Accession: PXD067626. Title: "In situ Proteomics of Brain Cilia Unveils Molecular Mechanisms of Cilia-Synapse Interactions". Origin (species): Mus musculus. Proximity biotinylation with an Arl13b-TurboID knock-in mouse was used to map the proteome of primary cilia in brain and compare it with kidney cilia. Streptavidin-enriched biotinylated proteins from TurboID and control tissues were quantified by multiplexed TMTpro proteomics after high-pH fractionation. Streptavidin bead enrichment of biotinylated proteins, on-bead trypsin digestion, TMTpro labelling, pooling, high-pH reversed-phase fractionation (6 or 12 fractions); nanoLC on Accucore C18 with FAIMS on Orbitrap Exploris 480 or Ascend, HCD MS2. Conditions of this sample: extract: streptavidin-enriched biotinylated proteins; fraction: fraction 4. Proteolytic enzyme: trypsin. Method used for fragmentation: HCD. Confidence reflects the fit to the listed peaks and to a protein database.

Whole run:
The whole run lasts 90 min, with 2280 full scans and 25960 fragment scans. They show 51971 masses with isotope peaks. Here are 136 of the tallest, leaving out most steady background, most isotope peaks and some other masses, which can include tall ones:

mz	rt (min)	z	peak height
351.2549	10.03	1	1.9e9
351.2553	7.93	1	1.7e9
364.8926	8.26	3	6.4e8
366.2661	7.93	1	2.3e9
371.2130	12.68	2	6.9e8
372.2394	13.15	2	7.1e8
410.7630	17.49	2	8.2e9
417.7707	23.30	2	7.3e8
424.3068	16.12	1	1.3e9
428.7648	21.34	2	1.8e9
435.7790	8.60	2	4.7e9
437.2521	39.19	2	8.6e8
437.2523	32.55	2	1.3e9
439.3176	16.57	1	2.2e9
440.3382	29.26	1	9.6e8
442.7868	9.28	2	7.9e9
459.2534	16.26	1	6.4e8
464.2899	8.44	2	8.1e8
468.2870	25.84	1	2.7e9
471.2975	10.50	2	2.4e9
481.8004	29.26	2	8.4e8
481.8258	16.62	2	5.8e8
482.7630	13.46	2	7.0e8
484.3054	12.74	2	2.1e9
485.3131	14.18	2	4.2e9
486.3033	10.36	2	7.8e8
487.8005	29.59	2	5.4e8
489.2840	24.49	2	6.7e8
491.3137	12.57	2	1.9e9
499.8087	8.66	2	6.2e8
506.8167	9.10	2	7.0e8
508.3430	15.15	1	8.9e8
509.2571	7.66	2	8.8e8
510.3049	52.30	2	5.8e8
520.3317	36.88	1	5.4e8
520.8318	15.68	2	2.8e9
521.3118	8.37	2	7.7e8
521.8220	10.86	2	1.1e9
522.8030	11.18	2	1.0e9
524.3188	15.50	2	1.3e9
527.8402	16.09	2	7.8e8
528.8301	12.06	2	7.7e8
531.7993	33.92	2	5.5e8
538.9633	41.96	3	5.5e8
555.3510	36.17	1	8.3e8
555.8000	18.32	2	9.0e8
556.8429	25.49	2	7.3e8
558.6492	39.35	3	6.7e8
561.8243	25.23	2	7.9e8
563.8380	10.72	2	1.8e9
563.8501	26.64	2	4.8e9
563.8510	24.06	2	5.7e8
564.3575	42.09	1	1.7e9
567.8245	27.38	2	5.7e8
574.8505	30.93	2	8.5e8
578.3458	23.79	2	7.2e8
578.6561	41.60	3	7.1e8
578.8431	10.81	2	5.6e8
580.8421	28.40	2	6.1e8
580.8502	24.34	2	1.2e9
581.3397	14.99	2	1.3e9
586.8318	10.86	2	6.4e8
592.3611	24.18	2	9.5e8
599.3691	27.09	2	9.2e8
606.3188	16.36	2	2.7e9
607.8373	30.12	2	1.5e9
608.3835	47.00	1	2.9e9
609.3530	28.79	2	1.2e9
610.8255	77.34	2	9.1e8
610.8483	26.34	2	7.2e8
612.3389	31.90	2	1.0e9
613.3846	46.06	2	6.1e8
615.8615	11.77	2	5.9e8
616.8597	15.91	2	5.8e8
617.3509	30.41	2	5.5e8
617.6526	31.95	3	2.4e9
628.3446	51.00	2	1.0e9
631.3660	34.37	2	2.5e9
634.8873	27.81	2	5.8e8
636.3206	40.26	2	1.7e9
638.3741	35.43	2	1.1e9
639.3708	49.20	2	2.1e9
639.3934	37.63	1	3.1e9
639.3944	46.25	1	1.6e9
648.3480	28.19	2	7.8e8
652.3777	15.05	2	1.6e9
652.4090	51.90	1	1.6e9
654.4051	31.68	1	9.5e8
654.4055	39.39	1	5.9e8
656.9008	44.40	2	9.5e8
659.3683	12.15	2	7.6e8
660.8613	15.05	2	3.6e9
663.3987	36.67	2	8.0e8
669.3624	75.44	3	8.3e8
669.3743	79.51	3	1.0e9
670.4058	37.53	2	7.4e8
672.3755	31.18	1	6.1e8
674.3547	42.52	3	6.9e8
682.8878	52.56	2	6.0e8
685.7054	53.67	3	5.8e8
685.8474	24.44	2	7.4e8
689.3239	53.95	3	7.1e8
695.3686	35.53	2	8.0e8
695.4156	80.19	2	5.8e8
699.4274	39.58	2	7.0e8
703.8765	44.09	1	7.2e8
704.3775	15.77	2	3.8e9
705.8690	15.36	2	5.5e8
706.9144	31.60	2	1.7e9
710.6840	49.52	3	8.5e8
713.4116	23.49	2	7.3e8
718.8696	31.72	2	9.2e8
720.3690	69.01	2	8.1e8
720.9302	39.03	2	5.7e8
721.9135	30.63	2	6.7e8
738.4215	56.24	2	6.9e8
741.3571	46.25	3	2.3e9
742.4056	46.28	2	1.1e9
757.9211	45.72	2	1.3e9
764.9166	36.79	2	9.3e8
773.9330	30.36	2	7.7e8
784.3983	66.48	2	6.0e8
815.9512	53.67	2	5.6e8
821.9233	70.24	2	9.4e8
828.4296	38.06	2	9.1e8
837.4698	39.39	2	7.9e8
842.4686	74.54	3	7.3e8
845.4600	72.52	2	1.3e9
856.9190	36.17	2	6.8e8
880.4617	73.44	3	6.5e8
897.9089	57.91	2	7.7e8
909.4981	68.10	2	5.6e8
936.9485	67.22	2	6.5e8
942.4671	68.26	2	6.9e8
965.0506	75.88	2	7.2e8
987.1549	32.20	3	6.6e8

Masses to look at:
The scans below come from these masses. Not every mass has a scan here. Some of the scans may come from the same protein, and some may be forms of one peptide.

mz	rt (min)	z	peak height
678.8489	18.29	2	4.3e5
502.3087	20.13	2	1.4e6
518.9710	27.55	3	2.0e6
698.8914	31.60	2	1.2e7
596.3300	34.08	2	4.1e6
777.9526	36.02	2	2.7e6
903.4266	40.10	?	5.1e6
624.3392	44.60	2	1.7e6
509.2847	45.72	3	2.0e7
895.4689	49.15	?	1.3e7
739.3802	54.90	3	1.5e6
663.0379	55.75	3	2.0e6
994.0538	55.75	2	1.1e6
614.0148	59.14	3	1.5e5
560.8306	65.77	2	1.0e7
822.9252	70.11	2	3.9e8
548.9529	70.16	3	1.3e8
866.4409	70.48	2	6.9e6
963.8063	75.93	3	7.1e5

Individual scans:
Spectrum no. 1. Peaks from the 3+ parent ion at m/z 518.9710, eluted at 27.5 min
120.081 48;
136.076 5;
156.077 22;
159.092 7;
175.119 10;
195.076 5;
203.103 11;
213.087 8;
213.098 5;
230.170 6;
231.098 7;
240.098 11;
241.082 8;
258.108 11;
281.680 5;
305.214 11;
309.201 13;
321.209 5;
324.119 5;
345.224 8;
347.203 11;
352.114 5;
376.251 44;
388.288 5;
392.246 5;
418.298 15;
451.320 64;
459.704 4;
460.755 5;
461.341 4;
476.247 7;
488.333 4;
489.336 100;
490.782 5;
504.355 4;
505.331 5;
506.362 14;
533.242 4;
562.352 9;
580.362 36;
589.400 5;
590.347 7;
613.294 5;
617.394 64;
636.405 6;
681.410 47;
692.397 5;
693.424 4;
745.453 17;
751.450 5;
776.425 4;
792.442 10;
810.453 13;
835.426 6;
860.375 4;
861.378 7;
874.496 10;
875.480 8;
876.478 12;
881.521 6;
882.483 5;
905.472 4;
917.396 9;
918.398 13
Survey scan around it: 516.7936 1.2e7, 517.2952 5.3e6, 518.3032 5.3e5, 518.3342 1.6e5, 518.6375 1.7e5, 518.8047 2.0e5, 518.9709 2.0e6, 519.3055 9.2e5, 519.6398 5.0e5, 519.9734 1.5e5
Ion assignments:
451.320,y1 +K[TMTpro]
580.362,y2 +E
681.410,y3 +T
810.453,y4 +E
376.251,b1 +[TMTpro]-A
489.336,b2 +L
617.394,b3 +Q
745.453,b4 +Q
874.496,b5 +E
562.352,y2-H2O
281.680,y2-H2O 2+
792.442,y4-H2O
460.755,y5-H2O 2+
461.341,a2
589.400,a3
203.103,int. ET-CO
213.087,int. ET-H2O
231.098,int. ET
240.098,int. QE-H2O
258.108,int. QE
305.214,intact tag
Putative peptide: [TMTpro]-ALQQETEK[TMTpro] (prob. 99%)

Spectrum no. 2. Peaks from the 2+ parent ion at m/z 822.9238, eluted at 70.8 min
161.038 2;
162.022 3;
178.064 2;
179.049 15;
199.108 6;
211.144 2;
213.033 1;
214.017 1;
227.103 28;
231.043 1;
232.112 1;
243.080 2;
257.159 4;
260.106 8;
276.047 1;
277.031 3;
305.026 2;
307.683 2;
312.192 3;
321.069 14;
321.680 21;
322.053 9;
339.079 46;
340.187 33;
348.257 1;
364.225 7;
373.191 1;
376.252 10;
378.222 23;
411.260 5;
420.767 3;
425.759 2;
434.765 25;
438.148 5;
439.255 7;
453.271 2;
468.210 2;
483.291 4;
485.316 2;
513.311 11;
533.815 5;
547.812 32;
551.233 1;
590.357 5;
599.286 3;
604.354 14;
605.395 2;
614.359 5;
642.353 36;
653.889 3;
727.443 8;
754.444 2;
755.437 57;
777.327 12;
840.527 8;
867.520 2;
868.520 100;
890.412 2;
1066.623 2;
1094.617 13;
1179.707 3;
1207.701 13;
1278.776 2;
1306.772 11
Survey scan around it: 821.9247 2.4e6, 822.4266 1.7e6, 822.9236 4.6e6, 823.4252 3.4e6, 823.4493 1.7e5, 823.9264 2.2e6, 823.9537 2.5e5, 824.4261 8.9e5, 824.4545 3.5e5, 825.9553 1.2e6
Ion assignments:
179.049,y1 +C[Carbamidomethyl]
339.079,y2 +C[Carbamidomethyl]
438.148,y3 +V
551.233,y4 +L
777.327,y6 +PE
890.412,y7 +L
376.252,b1 +[TMTpro]-A
513.311,b2 +H
642.353,b3 +E
755.437,b4 +I
868.520,b5 +L
434.765,b5 2+
483.291,b6 2+ +P
1094.617,b7 +E
547.812,b7 2+
1207.701,b8 +L
604.354,b8 2+
1306.772,b9 +V
653.889,b9 2+
161.038,y1-H2O
321.069,y2-H2O
425.759,b5-H2O 2+
348.257,a1
485.316,a2
614.359,a3
727.443,a4
840.527,a5
1066.623,a7
1179.707,a8
1278.776,a9
199.108,int. PE-CO
211.144,int. LP
227.103,int. PE
232.112,int. VC[Carbamidomethyl]-CO
260.106,int. VC[Carbamidomethyl]
340.187,int. LPE
373.191,int. LVC[Carbamidomethyl]
439.255,int. PELV
453.271,int. EILP
599.286,int. PELVC[Carbamidomethyl]
Putative peptide: [TMTpro]-AHEILPELVC[Carbamidomethyl]C[Carbamidomethyl] (prob. 99%)

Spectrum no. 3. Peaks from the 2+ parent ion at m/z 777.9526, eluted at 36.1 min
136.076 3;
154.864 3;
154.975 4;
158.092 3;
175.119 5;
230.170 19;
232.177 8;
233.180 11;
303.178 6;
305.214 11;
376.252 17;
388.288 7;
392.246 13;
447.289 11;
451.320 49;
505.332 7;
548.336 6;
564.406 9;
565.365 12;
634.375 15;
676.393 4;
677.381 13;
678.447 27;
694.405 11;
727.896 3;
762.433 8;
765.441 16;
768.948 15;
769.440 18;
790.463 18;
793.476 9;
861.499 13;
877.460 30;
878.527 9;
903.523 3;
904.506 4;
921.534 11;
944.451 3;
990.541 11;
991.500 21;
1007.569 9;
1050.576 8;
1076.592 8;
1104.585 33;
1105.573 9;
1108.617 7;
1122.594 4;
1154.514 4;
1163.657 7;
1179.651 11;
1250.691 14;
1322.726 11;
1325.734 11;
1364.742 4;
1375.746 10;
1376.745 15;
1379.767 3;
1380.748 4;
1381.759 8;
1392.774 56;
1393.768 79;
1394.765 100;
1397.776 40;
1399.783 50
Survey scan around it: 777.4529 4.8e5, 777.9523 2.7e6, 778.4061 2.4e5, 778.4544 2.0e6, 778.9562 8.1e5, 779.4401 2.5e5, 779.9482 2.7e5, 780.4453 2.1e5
Ion assignments:
451.320,y1 +K[TMTpro]
565.365,y2 +N
694.405,y3 +E
765.441,y4 +A
878.527,y5 +L
1007.569,y6 +E
1108.617,y7 +T
1179.651,y8 +A
376.252,b1 +[TMTpro]-A
447.289,b2 +A
548.336,b3 +T
677.381,b4 +E
790.463,b5 +L
861.499,b6 +A
990.541,b7 +E
1104.585,b8 +N
676.393,y3-H2O
1076.592,a8
768.948,p-H2O 2+
769.440,p-NH3 2+
305.214,intact tag
Putative peptide: [TMTpro]-AATELAENK[TMTpro] (prob. 99%)

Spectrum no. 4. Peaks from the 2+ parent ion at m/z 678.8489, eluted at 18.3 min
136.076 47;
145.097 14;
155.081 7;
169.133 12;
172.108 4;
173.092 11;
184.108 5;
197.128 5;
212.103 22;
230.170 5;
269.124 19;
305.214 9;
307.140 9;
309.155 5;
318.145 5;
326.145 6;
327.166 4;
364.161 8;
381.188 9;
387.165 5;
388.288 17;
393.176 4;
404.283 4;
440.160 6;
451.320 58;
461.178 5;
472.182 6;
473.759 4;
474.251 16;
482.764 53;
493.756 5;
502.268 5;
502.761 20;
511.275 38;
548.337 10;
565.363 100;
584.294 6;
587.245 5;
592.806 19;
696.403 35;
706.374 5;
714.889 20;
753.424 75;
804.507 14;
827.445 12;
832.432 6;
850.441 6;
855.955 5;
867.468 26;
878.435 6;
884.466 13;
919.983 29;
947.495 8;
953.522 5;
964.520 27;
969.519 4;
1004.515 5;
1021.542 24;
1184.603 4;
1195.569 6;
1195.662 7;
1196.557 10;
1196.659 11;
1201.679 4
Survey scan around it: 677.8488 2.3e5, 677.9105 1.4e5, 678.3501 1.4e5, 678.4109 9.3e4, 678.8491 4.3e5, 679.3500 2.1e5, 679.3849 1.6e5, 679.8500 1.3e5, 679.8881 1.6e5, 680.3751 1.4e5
Ion assignments:
451.320,y1 +K[TMTpro]
565.363,y2 +N
696.403,y3 +M
753.424,y4 +G
867.468,y5 +N
964.520,y6 +P
482.764,y6 2+
1021.542,y7 +G
511.275,y7 2+
1184.603,y8 +Y
592.806,y8 2+
173.092,b2 +TA
393.176,b4 +YG
548.337,y2-NH3
850.441,y5-NH3
947.495,y6-NH3
474.251,y6-NH3 2+
1004.515,y7-NH3
502.761,y7-NH3 2+
584.294,y8-NH3 2+
155.081,b2-H2O
318.145,b3-H2O
587.245,b6-NH3
145.097,a2
184.108,int. PN-CO
212.103,int. PN
269.124,int. GPN
326.145,int. GPNG
136.076,immonium Y
305.214,intact tag
Putative peptide: TAYGPNGMNK[TMTpro] (prob. 99%)

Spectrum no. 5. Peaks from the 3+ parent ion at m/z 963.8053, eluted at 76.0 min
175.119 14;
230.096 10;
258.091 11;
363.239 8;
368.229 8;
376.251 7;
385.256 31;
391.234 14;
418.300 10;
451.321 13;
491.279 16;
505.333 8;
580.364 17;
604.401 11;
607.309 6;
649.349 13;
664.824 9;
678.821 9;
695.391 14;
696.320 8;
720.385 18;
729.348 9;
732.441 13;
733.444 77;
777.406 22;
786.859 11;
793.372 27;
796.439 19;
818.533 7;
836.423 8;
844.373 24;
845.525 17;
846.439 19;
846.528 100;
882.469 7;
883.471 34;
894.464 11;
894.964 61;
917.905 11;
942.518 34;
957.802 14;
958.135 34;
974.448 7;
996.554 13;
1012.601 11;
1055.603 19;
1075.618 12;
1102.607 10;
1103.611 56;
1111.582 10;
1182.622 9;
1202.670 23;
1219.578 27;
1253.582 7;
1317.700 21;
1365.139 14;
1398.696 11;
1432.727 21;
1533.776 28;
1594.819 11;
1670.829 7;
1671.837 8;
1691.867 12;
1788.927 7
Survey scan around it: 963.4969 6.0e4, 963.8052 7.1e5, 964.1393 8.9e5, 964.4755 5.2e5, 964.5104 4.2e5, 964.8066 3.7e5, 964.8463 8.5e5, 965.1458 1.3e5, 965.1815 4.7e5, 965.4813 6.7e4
Ion assignments:
175.119,y1 +R
385.256,y3 +PI
363.239,y6 2+ +LNI
942.518,y8 +GC[Carbamidomethyl]
1055.603,y9 +L
1202.670,y10 +F
1317.700,y11 +D
1432.727,y12 +D
1533.776,y13 +T
1670.829,y14 +H
376.251,b1 +[TMTpro]-A
491.279,b2 +N[Deamidated]
649.349,b4 +GT
720.385,b5 +A
777.406,b6 +G
1219.578,b10
678.821,b11 2+ +H
729.348,b12 2+ +T
786.859,b13 2+ +D
844.373,b14 2+ +D
917.905,b15 2+ +F
974.448,b16 2+ +L
368.229,y3-NH3
957.802,p-H2O 3+
958.135,p-NH3 3+
1671.837,y14 M+1
Putative peptide: [TMTpro]-AN[Deamidated]GTAGPTEDHTDDFLGC[Carbamidomethyl]LNIPIR (prob. 99%)

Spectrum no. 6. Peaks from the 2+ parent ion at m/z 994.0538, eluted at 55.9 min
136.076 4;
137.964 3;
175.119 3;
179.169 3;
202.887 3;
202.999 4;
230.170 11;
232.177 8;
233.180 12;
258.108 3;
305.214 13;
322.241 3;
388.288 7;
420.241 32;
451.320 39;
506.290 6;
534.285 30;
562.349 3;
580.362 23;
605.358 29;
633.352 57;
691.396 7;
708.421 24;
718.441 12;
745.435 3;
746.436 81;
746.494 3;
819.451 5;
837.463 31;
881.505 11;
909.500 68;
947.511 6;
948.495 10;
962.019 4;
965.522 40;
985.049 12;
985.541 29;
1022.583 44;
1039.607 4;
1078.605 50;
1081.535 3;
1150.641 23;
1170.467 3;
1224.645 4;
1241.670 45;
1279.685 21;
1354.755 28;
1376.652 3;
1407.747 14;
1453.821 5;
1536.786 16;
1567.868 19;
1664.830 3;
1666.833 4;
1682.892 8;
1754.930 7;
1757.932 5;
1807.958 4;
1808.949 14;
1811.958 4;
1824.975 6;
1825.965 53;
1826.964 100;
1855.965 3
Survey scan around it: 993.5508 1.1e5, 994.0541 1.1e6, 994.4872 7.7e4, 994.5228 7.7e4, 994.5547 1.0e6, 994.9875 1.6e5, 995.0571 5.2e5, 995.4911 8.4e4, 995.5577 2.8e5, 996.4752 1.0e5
Ion assignments:
451.320,y1 +K[TMTpro]
580.362,y2 +E
708.421,y3 +Q
837.463,y4 +E
965.522,y5 +Q
1078.605,y6 +L
1241.670,y7 +Y
1354.755,y8 +L
1453.821,y9 +V
1567.868,y10 +N
420.241,b1 +[TMTpro]-D
534.285,b2 +N
633.352,b3 +V
746.436,b4 +L
909.500,b5 +Y
1022.583,b6 +L
1150.641,b7 +Q
1279.685,b8 +E
1407.747,b9 +Q
1536.786,b10 +E
562.349,y2-H2O
691.396,y3-NH3
819.451,y4-H2O
947.511,y5-H2O
948.495,y5-NH3
1224.645,y7-NH3
506.290,a2
605.358,a3
718.441,a4
881.505,a5
985.049,p-H2O 2+
985.541,p-NH3 2+
258.108,int. QE
136.076,immonium Y
305.214,intact tag
Putative peptide: [TMTpro]-DNVLYLQEQEK[TMTpro] (prob. 99%)

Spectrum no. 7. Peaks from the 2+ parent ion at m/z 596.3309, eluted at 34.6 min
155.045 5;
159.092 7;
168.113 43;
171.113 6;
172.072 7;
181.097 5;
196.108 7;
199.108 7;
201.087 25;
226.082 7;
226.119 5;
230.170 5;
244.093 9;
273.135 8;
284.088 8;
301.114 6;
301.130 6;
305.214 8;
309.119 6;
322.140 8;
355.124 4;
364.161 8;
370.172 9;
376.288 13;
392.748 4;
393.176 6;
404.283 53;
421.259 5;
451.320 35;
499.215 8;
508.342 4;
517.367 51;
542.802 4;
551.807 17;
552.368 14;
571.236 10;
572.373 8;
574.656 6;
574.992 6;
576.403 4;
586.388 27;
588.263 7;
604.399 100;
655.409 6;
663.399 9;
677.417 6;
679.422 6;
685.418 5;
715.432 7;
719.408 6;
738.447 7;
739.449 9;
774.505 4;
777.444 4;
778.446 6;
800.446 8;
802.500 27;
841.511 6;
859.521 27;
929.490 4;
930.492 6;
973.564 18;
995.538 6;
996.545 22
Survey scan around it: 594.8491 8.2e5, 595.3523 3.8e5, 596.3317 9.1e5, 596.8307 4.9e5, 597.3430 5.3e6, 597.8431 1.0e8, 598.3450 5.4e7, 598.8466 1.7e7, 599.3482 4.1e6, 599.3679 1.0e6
Ion assignments:
588.263,y6
404.283,b1 +[TMTpro]-V
517.367,b2 +I
604.399,b3 +S
802.500,b5 +PT
859.521,b6 +G
973.564,b7 +N
201.087,y2-H2O
571.236,y6-NH3
586.388,b3-H2O
841.511,b6-H2O
376.288,a1
576.403,a3
774.505,a5
171.113,int. PT-CO
172.072,int. GN
181.097,int. PT-H2O
199.108,int. PT
226.082,int. NE-H2O
244.093,int. NE
301.114,int. GNE
370.172,int. PTGN
499.215,int. PTGNE
305.214,intact tag
Putative peptide: [TMTpro]-VISPTGNEA (prob. 99%)

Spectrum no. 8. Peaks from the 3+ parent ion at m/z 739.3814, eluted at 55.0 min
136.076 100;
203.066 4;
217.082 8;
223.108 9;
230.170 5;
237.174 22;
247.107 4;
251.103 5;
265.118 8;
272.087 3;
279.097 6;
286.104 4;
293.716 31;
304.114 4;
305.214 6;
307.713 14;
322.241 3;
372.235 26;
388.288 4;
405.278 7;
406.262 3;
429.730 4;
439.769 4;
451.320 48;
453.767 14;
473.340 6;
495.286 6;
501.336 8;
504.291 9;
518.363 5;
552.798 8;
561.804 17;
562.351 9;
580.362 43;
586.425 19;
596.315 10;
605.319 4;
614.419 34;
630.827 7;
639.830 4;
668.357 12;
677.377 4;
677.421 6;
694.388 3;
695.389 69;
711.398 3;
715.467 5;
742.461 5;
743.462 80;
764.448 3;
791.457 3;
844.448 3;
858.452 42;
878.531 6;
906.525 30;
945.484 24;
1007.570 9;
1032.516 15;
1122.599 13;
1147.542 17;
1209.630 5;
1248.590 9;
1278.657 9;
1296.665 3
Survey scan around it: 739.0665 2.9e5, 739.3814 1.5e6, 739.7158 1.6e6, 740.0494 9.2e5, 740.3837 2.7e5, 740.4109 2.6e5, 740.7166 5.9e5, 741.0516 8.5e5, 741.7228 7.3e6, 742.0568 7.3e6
Ion assignments: nothing assigned
Putative peptide: unknown

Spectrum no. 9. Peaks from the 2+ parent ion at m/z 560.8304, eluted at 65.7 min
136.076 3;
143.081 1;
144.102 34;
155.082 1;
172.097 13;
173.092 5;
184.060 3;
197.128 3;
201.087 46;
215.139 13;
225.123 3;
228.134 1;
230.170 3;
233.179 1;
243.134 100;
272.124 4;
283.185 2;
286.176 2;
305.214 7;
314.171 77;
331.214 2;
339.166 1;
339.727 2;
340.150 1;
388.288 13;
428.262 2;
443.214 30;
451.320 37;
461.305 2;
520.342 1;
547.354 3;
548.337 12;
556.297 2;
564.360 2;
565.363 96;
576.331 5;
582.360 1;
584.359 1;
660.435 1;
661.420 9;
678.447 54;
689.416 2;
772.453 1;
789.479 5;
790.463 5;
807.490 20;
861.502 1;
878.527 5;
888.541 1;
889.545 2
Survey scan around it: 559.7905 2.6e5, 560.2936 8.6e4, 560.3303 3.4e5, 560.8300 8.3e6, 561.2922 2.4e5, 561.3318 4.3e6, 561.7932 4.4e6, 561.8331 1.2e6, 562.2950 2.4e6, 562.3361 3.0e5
Ion assignments:
451.320,y1 +K[TMTpro]
565.363,y2 +N
678.447,y3 +L
807.490,y4 +E
878.527,y5 +A
243.134,b2 +EL
314.171,b3 +A
443.214,b4 +E
556.297,b5 +L
547.354,y2-H2O
548.337,y2-NH3
660.435,y3-H2O
661.420,y3-NH3
789.479,y4-H2O
790.463,y4-NH3
861.502,y5-NH3
225.123,b2-H2O
215.139,a2
286.176,a3
173.092,int. AE-CO
201.087,int. AE
228.134,int. LN
305.214,intact tag
Putative peptide: ELAELNK[TMTpro] (prob. 70%); ELEALNK[TMTpro] (prob. 5%)
Two adjacent residues could be the other way round.

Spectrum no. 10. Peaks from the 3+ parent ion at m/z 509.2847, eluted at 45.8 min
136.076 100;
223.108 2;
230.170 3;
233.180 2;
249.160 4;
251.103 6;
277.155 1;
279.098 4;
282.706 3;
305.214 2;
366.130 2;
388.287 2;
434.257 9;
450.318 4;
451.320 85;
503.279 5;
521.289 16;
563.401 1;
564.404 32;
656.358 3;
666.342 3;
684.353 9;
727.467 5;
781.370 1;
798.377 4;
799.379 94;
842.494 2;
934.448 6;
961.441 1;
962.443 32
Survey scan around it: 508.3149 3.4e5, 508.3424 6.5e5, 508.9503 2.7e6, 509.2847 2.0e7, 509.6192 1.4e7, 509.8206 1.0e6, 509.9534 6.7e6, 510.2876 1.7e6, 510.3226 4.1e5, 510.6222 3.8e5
Ion assignments:
451.320,y1 +K[TMTpro]
564.404,y2 +L
282.706,y2 2+
727.467,y3 +Y
842.494,y4 +D
503.279,y5 2+ +Y
434.257,b1 +[TMTpro]-E
521.289,b2 +S
684.353,b3 +Y
799.379,b4 +D
962.443,b5 +Y
666.342,b3-H2O
781.370,b4-H2O
656.358,a3
934.448,a5
223.108,int. SY-CO
249.160,int. YL-CO
251.103,int. SY
277.155,int. YL
279.098,int. YD
366.130,int. SYD
136.076,immonium Y
305.214,intact tag
Putative peptide: [TMTpro]-ESYDYLK[TMTpro] (prob. 99%)

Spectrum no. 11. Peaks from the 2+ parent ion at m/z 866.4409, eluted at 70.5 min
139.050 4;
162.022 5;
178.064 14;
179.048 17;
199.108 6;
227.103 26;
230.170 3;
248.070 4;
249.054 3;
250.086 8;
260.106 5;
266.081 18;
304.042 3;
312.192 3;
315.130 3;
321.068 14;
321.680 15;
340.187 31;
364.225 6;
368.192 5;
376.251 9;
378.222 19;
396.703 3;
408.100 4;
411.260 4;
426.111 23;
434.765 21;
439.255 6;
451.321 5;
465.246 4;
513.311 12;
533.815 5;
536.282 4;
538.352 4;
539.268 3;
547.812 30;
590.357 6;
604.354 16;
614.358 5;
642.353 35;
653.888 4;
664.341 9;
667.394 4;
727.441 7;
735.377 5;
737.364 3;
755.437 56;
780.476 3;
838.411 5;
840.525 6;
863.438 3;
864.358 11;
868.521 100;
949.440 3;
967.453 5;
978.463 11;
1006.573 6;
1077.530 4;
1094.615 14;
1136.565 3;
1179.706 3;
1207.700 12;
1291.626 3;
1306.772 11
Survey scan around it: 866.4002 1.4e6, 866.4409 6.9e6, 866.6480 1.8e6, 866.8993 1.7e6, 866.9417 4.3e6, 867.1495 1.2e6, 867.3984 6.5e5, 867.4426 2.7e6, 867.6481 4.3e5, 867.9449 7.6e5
Against scan 2, this peptide measures about 87.03 Da heavier. Shared peaks include that scan's b4, b5, b7, b7 2+, b8, b8 2+, b9 and b9 2+. Shifted by that mass: that scan's y1 to 266.081 (y2 here), y2 to 426.111 (y3 here), y6 to 864.358 (y7 here).
Ion assignments:
266.081,y2 +C[Carbamidomethyl]S
426.111,y3 +C[Carbamidomethyl]
864.358,y7
376.251,b1 +[TMTpro]-A
513.311,b2 +H
642.353,b3 +E
755.437,b4 +I
868.521,b5 +L
1094.615,b7 +PE
547.812,b7 2+
1207.700,b8 +L
604.354,b8 2+
1306.772,b9 +V
653.888,b9 2+
248.070,y2-H2O
408.100,y3-H2O
614.358,a3
727.441,a4
840.525,a5
1179.706,a8
199.108,int. PE-CO
227.103,int. PE
260.106,int. VC[Carbamidomethyl]
321.068,int. C[Carbamidomethyl]C[Carbamidomethyl]
340.187,int. LPE
439.255,int. PELV
Putative peptide: [TMTpro]-AHEILPELVC[Carbamidomethyl]C[Carbamidomethyl]S (prob. 99%)

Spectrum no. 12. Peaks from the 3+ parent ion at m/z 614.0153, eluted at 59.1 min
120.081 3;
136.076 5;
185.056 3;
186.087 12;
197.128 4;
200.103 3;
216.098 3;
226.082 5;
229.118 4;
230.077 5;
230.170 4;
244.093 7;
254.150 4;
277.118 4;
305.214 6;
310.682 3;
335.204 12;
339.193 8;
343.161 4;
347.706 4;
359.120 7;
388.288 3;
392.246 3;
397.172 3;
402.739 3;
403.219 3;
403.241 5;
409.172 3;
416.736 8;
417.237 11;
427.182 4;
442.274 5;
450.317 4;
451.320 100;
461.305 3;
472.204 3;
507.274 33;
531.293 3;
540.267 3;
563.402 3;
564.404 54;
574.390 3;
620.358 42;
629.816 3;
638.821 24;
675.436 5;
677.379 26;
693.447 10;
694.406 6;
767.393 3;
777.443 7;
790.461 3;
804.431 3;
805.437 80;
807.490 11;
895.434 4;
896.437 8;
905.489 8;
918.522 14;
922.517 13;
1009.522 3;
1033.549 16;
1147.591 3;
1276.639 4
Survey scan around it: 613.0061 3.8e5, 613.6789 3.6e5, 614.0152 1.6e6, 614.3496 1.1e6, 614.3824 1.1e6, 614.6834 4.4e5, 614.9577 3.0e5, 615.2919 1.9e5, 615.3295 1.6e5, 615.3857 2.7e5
Ion assignments:
451.320,y1 +K[TMTpro]
564.404,y2 +I
693.447,y3 +E
807.490,y4 +N
922.517,y5 +D
392.246,b1 +[TMTpro]-S
507.274,b2 +D
620.358,b3 +L
677.379,b4 +G
805.437,b5 +Q
918.522,b6 +L
1033.549,b7 +D
1147.591,b8 +N
1276.639,b9 +E
675.436,y3-H2O
790.461,y4-NH3
905.489,y5-NH3
777.443,a5
186.087,int. GQ
216.098,int. NE-CO
226.082,int. NE-H2O
229.118,int. DL
230.077,int. DN
244.093,int. NE
343.161,int. LDN
359.120,int. DNE
472.204,int. LDNE
305.214,intact tag
Putative peptide: [TMTpro]-SDLGQLDNEIK[TMTpro] (prob. 99%)

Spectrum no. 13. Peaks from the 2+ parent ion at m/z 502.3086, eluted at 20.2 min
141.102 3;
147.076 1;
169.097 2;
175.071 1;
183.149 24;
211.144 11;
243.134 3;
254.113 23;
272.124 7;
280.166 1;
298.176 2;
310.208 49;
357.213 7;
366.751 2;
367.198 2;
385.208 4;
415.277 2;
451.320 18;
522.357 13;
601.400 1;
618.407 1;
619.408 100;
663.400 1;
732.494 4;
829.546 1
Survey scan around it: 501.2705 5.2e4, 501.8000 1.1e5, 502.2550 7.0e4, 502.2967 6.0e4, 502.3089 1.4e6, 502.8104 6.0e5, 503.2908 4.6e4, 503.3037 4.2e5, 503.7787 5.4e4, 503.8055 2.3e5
Ion assignments:
451.320,y1 +K[TMTpro]
522.357,y2 +A
619.408,y3 +P
732.494,y4 +L
366.751,y4 2+
829.546,y5 +P
415.277,y5 2+
175.071,b2 +SS
272.124,b3 +P
385.208,b4 +L
601.400,y3-H2O
254.113,b3-H2O
367.198,b4-H2O
147.076,a2
357.213,a4
141.102,int. PA-CO
169.097,int. PA
183.149,int. PL-CO
211.144,int. PL
280.166,int. SPL-H2O
298.176,int. SPL
Putative peptide: SSPLPAK[TMTpro] (prob. 99%)

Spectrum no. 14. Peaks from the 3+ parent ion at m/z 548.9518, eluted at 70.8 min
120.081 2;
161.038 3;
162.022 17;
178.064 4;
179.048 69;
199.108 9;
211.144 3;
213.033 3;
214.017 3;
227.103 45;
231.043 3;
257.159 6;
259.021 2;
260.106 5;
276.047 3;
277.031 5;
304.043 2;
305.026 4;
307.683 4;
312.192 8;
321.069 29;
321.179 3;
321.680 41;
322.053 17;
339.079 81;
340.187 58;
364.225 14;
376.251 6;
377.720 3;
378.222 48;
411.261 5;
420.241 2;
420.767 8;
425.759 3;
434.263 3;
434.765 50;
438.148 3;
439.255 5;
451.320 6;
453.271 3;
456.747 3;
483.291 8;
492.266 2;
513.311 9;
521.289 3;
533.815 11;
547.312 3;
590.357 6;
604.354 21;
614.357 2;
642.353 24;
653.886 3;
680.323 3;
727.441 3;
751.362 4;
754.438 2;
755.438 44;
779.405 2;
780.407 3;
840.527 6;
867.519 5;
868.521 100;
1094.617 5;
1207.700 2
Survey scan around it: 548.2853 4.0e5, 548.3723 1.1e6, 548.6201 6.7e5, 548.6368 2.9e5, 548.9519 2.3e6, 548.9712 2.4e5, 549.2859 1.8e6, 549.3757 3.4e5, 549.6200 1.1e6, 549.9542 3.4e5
The same neutral mass as scan 2, in a different charge state and at about the same time. The peaks in common include that scan's b6 2+, b7, b8, b8 2+, b9 2+, y1, y2 and y3.
Ion assignments:
179.048,y1 +C[Carbamidomethyl]
339.079,y2 +C[Carbamidomethyl]
438.148,y3 +V
376.251,b1 +[TMTpro]-A
513.311,b2 +H
257.159,b2 2+
642.353,b3 +E
321.680,b3 2+
755.438,b4 +I
378.222,b4 2+
868.521,b5 +L
434.765,b5 2+
483.291,b6 2+ +P
1094.617,b7 +E
1207.700,b8 +L
604.354,b8 2+
653.886,b9 2+ +V
161.038,y1-H2O
321.069,y2-H2O
425.759,b5-H2O 2+
614.357,a3
727.441,a4
840.527,a5
199.108,int. PE-CO
211.144,int. LP
227.103,int. PE
260.106,int. VC[Carbamidomethyl]
340.187,int. LPE
439.255,int. PELV
453.271,int. EILP
Putative peptide: [TMTpro]-AHEILPELVC[Carbamidomethyl]C[Carbamidomethyl] (prob. 99%)

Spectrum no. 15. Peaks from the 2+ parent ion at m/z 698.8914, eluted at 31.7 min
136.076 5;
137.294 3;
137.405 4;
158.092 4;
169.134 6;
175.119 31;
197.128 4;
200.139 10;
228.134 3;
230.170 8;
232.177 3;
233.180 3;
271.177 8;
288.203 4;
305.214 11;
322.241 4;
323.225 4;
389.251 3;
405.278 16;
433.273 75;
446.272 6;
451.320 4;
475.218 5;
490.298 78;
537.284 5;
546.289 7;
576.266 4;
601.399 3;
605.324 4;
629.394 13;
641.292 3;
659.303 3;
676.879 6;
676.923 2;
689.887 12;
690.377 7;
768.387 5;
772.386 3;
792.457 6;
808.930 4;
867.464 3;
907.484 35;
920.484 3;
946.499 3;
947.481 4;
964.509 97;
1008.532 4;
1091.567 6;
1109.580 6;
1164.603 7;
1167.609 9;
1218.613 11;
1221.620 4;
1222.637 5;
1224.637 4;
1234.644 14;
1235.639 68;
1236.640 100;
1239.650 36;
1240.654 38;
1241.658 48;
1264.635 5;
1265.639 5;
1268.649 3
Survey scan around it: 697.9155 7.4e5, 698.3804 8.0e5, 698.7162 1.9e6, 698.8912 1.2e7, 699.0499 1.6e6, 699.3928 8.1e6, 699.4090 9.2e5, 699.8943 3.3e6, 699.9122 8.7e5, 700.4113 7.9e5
Ion assignments:
175.119,y1 +R
288.203,y2 +I
389.251,y3 +T
490.298,y4 +T
605.324,y5 +D
768.387,y6 +Y
867.464,y7 +V
964.509,y8 +P
433.273,b1 +[TMTpro]-Q
629.394,b3 +PV
792.457,b4 +Y
907.484,b5 +D
1008.532,b6 +T
1109.580,b7 +T
158.092,y1-NH3
271.177,y2-NH3
946.499,y8-H2O
947.481,y8-NH3
1091.567,b7-H2O
405.278,a1
601.399,a3
689.887,p-H2O 2+
690.377,p-NH3 2+
169.134,int. PV-CO
197.128,int. PV
475.218,int. PVYD
576.266,int. PVYDT
136.076,immonium Y
305.214,intact tag
Putative peptide: [TMTpro]-QPVYDTTIR (prob. 99%)

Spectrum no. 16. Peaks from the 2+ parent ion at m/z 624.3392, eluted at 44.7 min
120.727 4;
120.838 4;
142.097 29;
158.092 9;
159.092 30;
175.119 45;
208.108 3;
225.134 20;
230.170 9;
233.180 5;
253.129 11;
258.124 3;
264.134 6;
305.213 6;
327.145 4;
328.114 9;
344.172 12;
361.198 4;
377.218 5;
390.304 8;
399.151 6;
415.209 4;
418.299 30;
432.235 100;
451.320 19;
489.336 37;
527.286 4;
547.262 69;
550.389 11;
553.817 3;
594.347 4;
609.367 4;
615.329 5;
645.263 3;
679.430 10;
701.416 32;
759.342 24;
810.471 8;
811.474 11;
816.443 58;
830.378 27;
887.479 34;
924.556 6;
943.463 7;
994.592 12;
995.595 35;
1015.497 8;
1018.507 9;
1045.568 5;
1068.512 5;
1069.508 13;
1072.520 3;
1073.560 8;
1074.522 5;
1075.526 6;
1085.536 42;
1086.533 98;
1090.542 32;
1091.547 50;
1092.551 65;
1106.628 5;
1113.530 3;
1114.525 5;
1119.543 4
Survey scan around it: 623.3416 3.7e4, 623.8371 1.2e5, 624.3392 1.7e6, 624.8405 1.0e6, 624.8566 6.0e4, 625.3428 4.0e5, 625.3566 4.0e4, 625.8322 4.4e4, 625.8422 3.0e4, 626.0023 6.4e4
Ion assignments:
175.119,y1 +R
361.198,y2 +W
432.235,y3 +A
547.262,y4 +D
759.342,y6 +PD
830.378,y7 +A
418.299,b1 +[TMTpro]-L
489.336,b2 +A
701.416,b4 +PD
816.443,b5 +D
887.479,b6 +A
1073.560,b7 +W
158.092,y1-NH3
344.172,y2-NH3
415.209,y3-NH3
645.263,y5-NH3
390.304,a1
1045.568,a7
615.329,p-H2O 2+
258.124,int. AW
328.114,int. PDD
399.151,int. APDD
159.092,immonium W
305.213,intact tag
Putative peptide: [TMTpro]-LAPDDAWR (prob. 99%)

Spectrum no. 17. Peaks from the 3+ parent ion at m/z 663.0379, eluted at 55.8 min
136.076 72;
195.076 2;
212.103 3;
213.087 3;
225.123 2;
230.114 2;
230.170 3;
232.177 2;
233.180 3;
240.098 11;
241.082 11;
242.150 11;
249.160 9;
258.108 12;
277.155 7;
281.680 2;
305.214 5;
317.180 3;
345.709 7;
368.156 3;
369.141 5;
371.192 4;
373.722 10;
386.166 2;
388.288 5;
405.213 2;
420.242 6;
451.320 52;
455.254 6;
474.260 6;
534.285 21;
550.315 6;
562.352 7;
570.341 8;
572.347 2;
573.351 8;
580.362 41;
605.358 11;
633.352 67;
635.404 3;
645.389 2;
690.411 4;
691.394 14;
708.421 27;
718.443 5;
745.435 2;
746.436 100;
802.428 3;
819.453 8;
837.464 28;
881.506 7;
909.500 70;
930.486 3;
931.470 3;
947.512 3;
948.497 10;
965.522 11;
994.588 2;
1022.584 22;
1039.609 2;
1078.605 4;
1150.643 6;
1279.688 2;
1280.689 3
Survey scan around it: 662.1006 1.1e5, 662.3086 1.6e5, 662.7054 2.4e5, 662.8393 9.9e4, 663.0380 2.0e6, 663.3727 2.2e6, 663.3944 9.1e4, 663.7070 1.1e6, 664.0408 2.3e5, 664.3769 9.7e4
Same neutral mass as scan 6, in a different charge state and at about the same time. The peaks in common include scan 6's b7, b8, y1, y2, y3, y4, y5 and y6.
Ion assignments:
451.320,y1 +K[TMTpro]
580.362,y2 +E
708.421,y3 +Q
837.464,y4 +E
965.522,y5 +Q
1078.605,y6 +L
420.242,b1 +[TMTpro]-D
534.285,b2 +N
633.352,b3 +V
746.436,b4 +L
909.500,b5 +Y
1022.584,b6 +L
1150.643,b7 +Q
1279.688,b8 +E
562.352,y2-H2O
281.680,y2-H2O 2+
690.411,y3-H2O
691.394,y3-NH3
345.709,y3-H2O 2+
819.453,y4-H2O
947.512,y5-H2O
948.497,y5-NH3
474.260,y5-H2O 2+
605.358,a3
718.443,a4
881.506,a5
994.588,a6
230.114,int. QE-CO
240.098,int. QE-H2O
242.150,int. LQ
249.160,int. LY-CO
258.108,int. QE
277.155,int. LY
368.156,int. QEQ-H2O
371.192,int. LQE
386.166,int. QEQ
405.213,int. YLQ
136.076,immonium Y
305.214,intact tag
1280.689,b8 M+1
Putative peptide: [TMTpro]-DNVLYLQEQEK[TMTpro] (prob. 99%)

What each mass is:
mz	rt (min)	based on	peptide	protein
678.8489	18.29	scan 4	TAYGPNGMNK[TMTpro]	Cct8
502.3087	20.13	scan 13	SSPLPAK[TMTpro]	Baiap3 (or a close relative)
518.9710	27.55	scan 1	[TMTpro]-ALQQETEK[TMTpro]	Macf1
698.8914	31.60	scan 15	[TMTpro]-QPVYDTTIR	Macf1
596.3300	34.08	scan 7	[TMTpro]-VISPTGNEA	Macf1 (or a close relative)
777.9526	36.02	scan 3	[TMTpro]-AATELAENK[TMTpro]	Macf1
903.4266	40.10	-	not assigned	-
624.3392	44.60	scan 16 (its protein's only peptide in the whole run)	[TMTpro]-LAPDDAWR	Usp31 (rests on one peptide)
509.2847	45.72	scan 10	[TMTpro]-ESYDYLK[TMTpro]	Vps29
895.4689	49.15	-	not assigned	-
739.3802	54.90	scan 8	not assigned	-
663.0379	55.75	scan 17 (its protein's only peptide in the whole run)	[TMTpro]-DNVLYLQEQEK[TMTpro]	Usp35 (rests on one peptide)
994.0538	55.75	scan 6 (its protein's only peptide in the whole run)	[TMTpro]-DNVLYLQEQEK[TMTpro]	Usp35 (rests on one peptide)
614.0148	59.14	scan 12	[TMTpro]-SDLGQLDNEIK[TMTpro]	Macf1
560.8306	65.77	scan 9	ELAELNK[TMTpro] (uncertain)	-
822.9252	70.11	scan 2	[TMTpro]-AHEILPELVC[Carbamidomethyl]C[Carbamidomethyl]	Cct8
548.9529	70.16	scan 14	[TMTpro]-AHEILPELVC[Carbamidomethyl]C[Carbamidomethyl]	Cct8
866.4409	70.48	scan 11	[TMTpro]-AHEILPELVC[Carbamidomethyl]C[Carbamidomethyl]S	Cct8
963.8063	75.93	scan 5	[TMTpro]-AN[Deamidated]GTAGPTEDHTDDFLGC[Carbamidomethyl]LNIPIR	Baiap3

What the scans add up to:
- Scans 1, 3, 7, 12 and 15: 5 peptides of Microtubule-actin cross-linking factor 1, isoforms 1/2/3/4 (Macf1, Q9QXZ0). These scans cover residues 905-913, 3692-3699, 3702-3710, 4695-4705 and 6561-6569 of its 7354 residues. 1 of the peptides could also come from a close relative.
- Scans 2, 4, 11 and 14: 3 peptides of T-complex protein 1 subunit theta (Cct8, P42932). These scans cover residues 45-54 and 139-150 of its 548 residues.
- Scans 5 and 13: 2 peptides of BAI1-associated protein 3 (Baiap3, Q80TT2). These scans cover residues 214-220 and 294-317 of its 1150 residues. 1 of the peptides could also come from a close relative.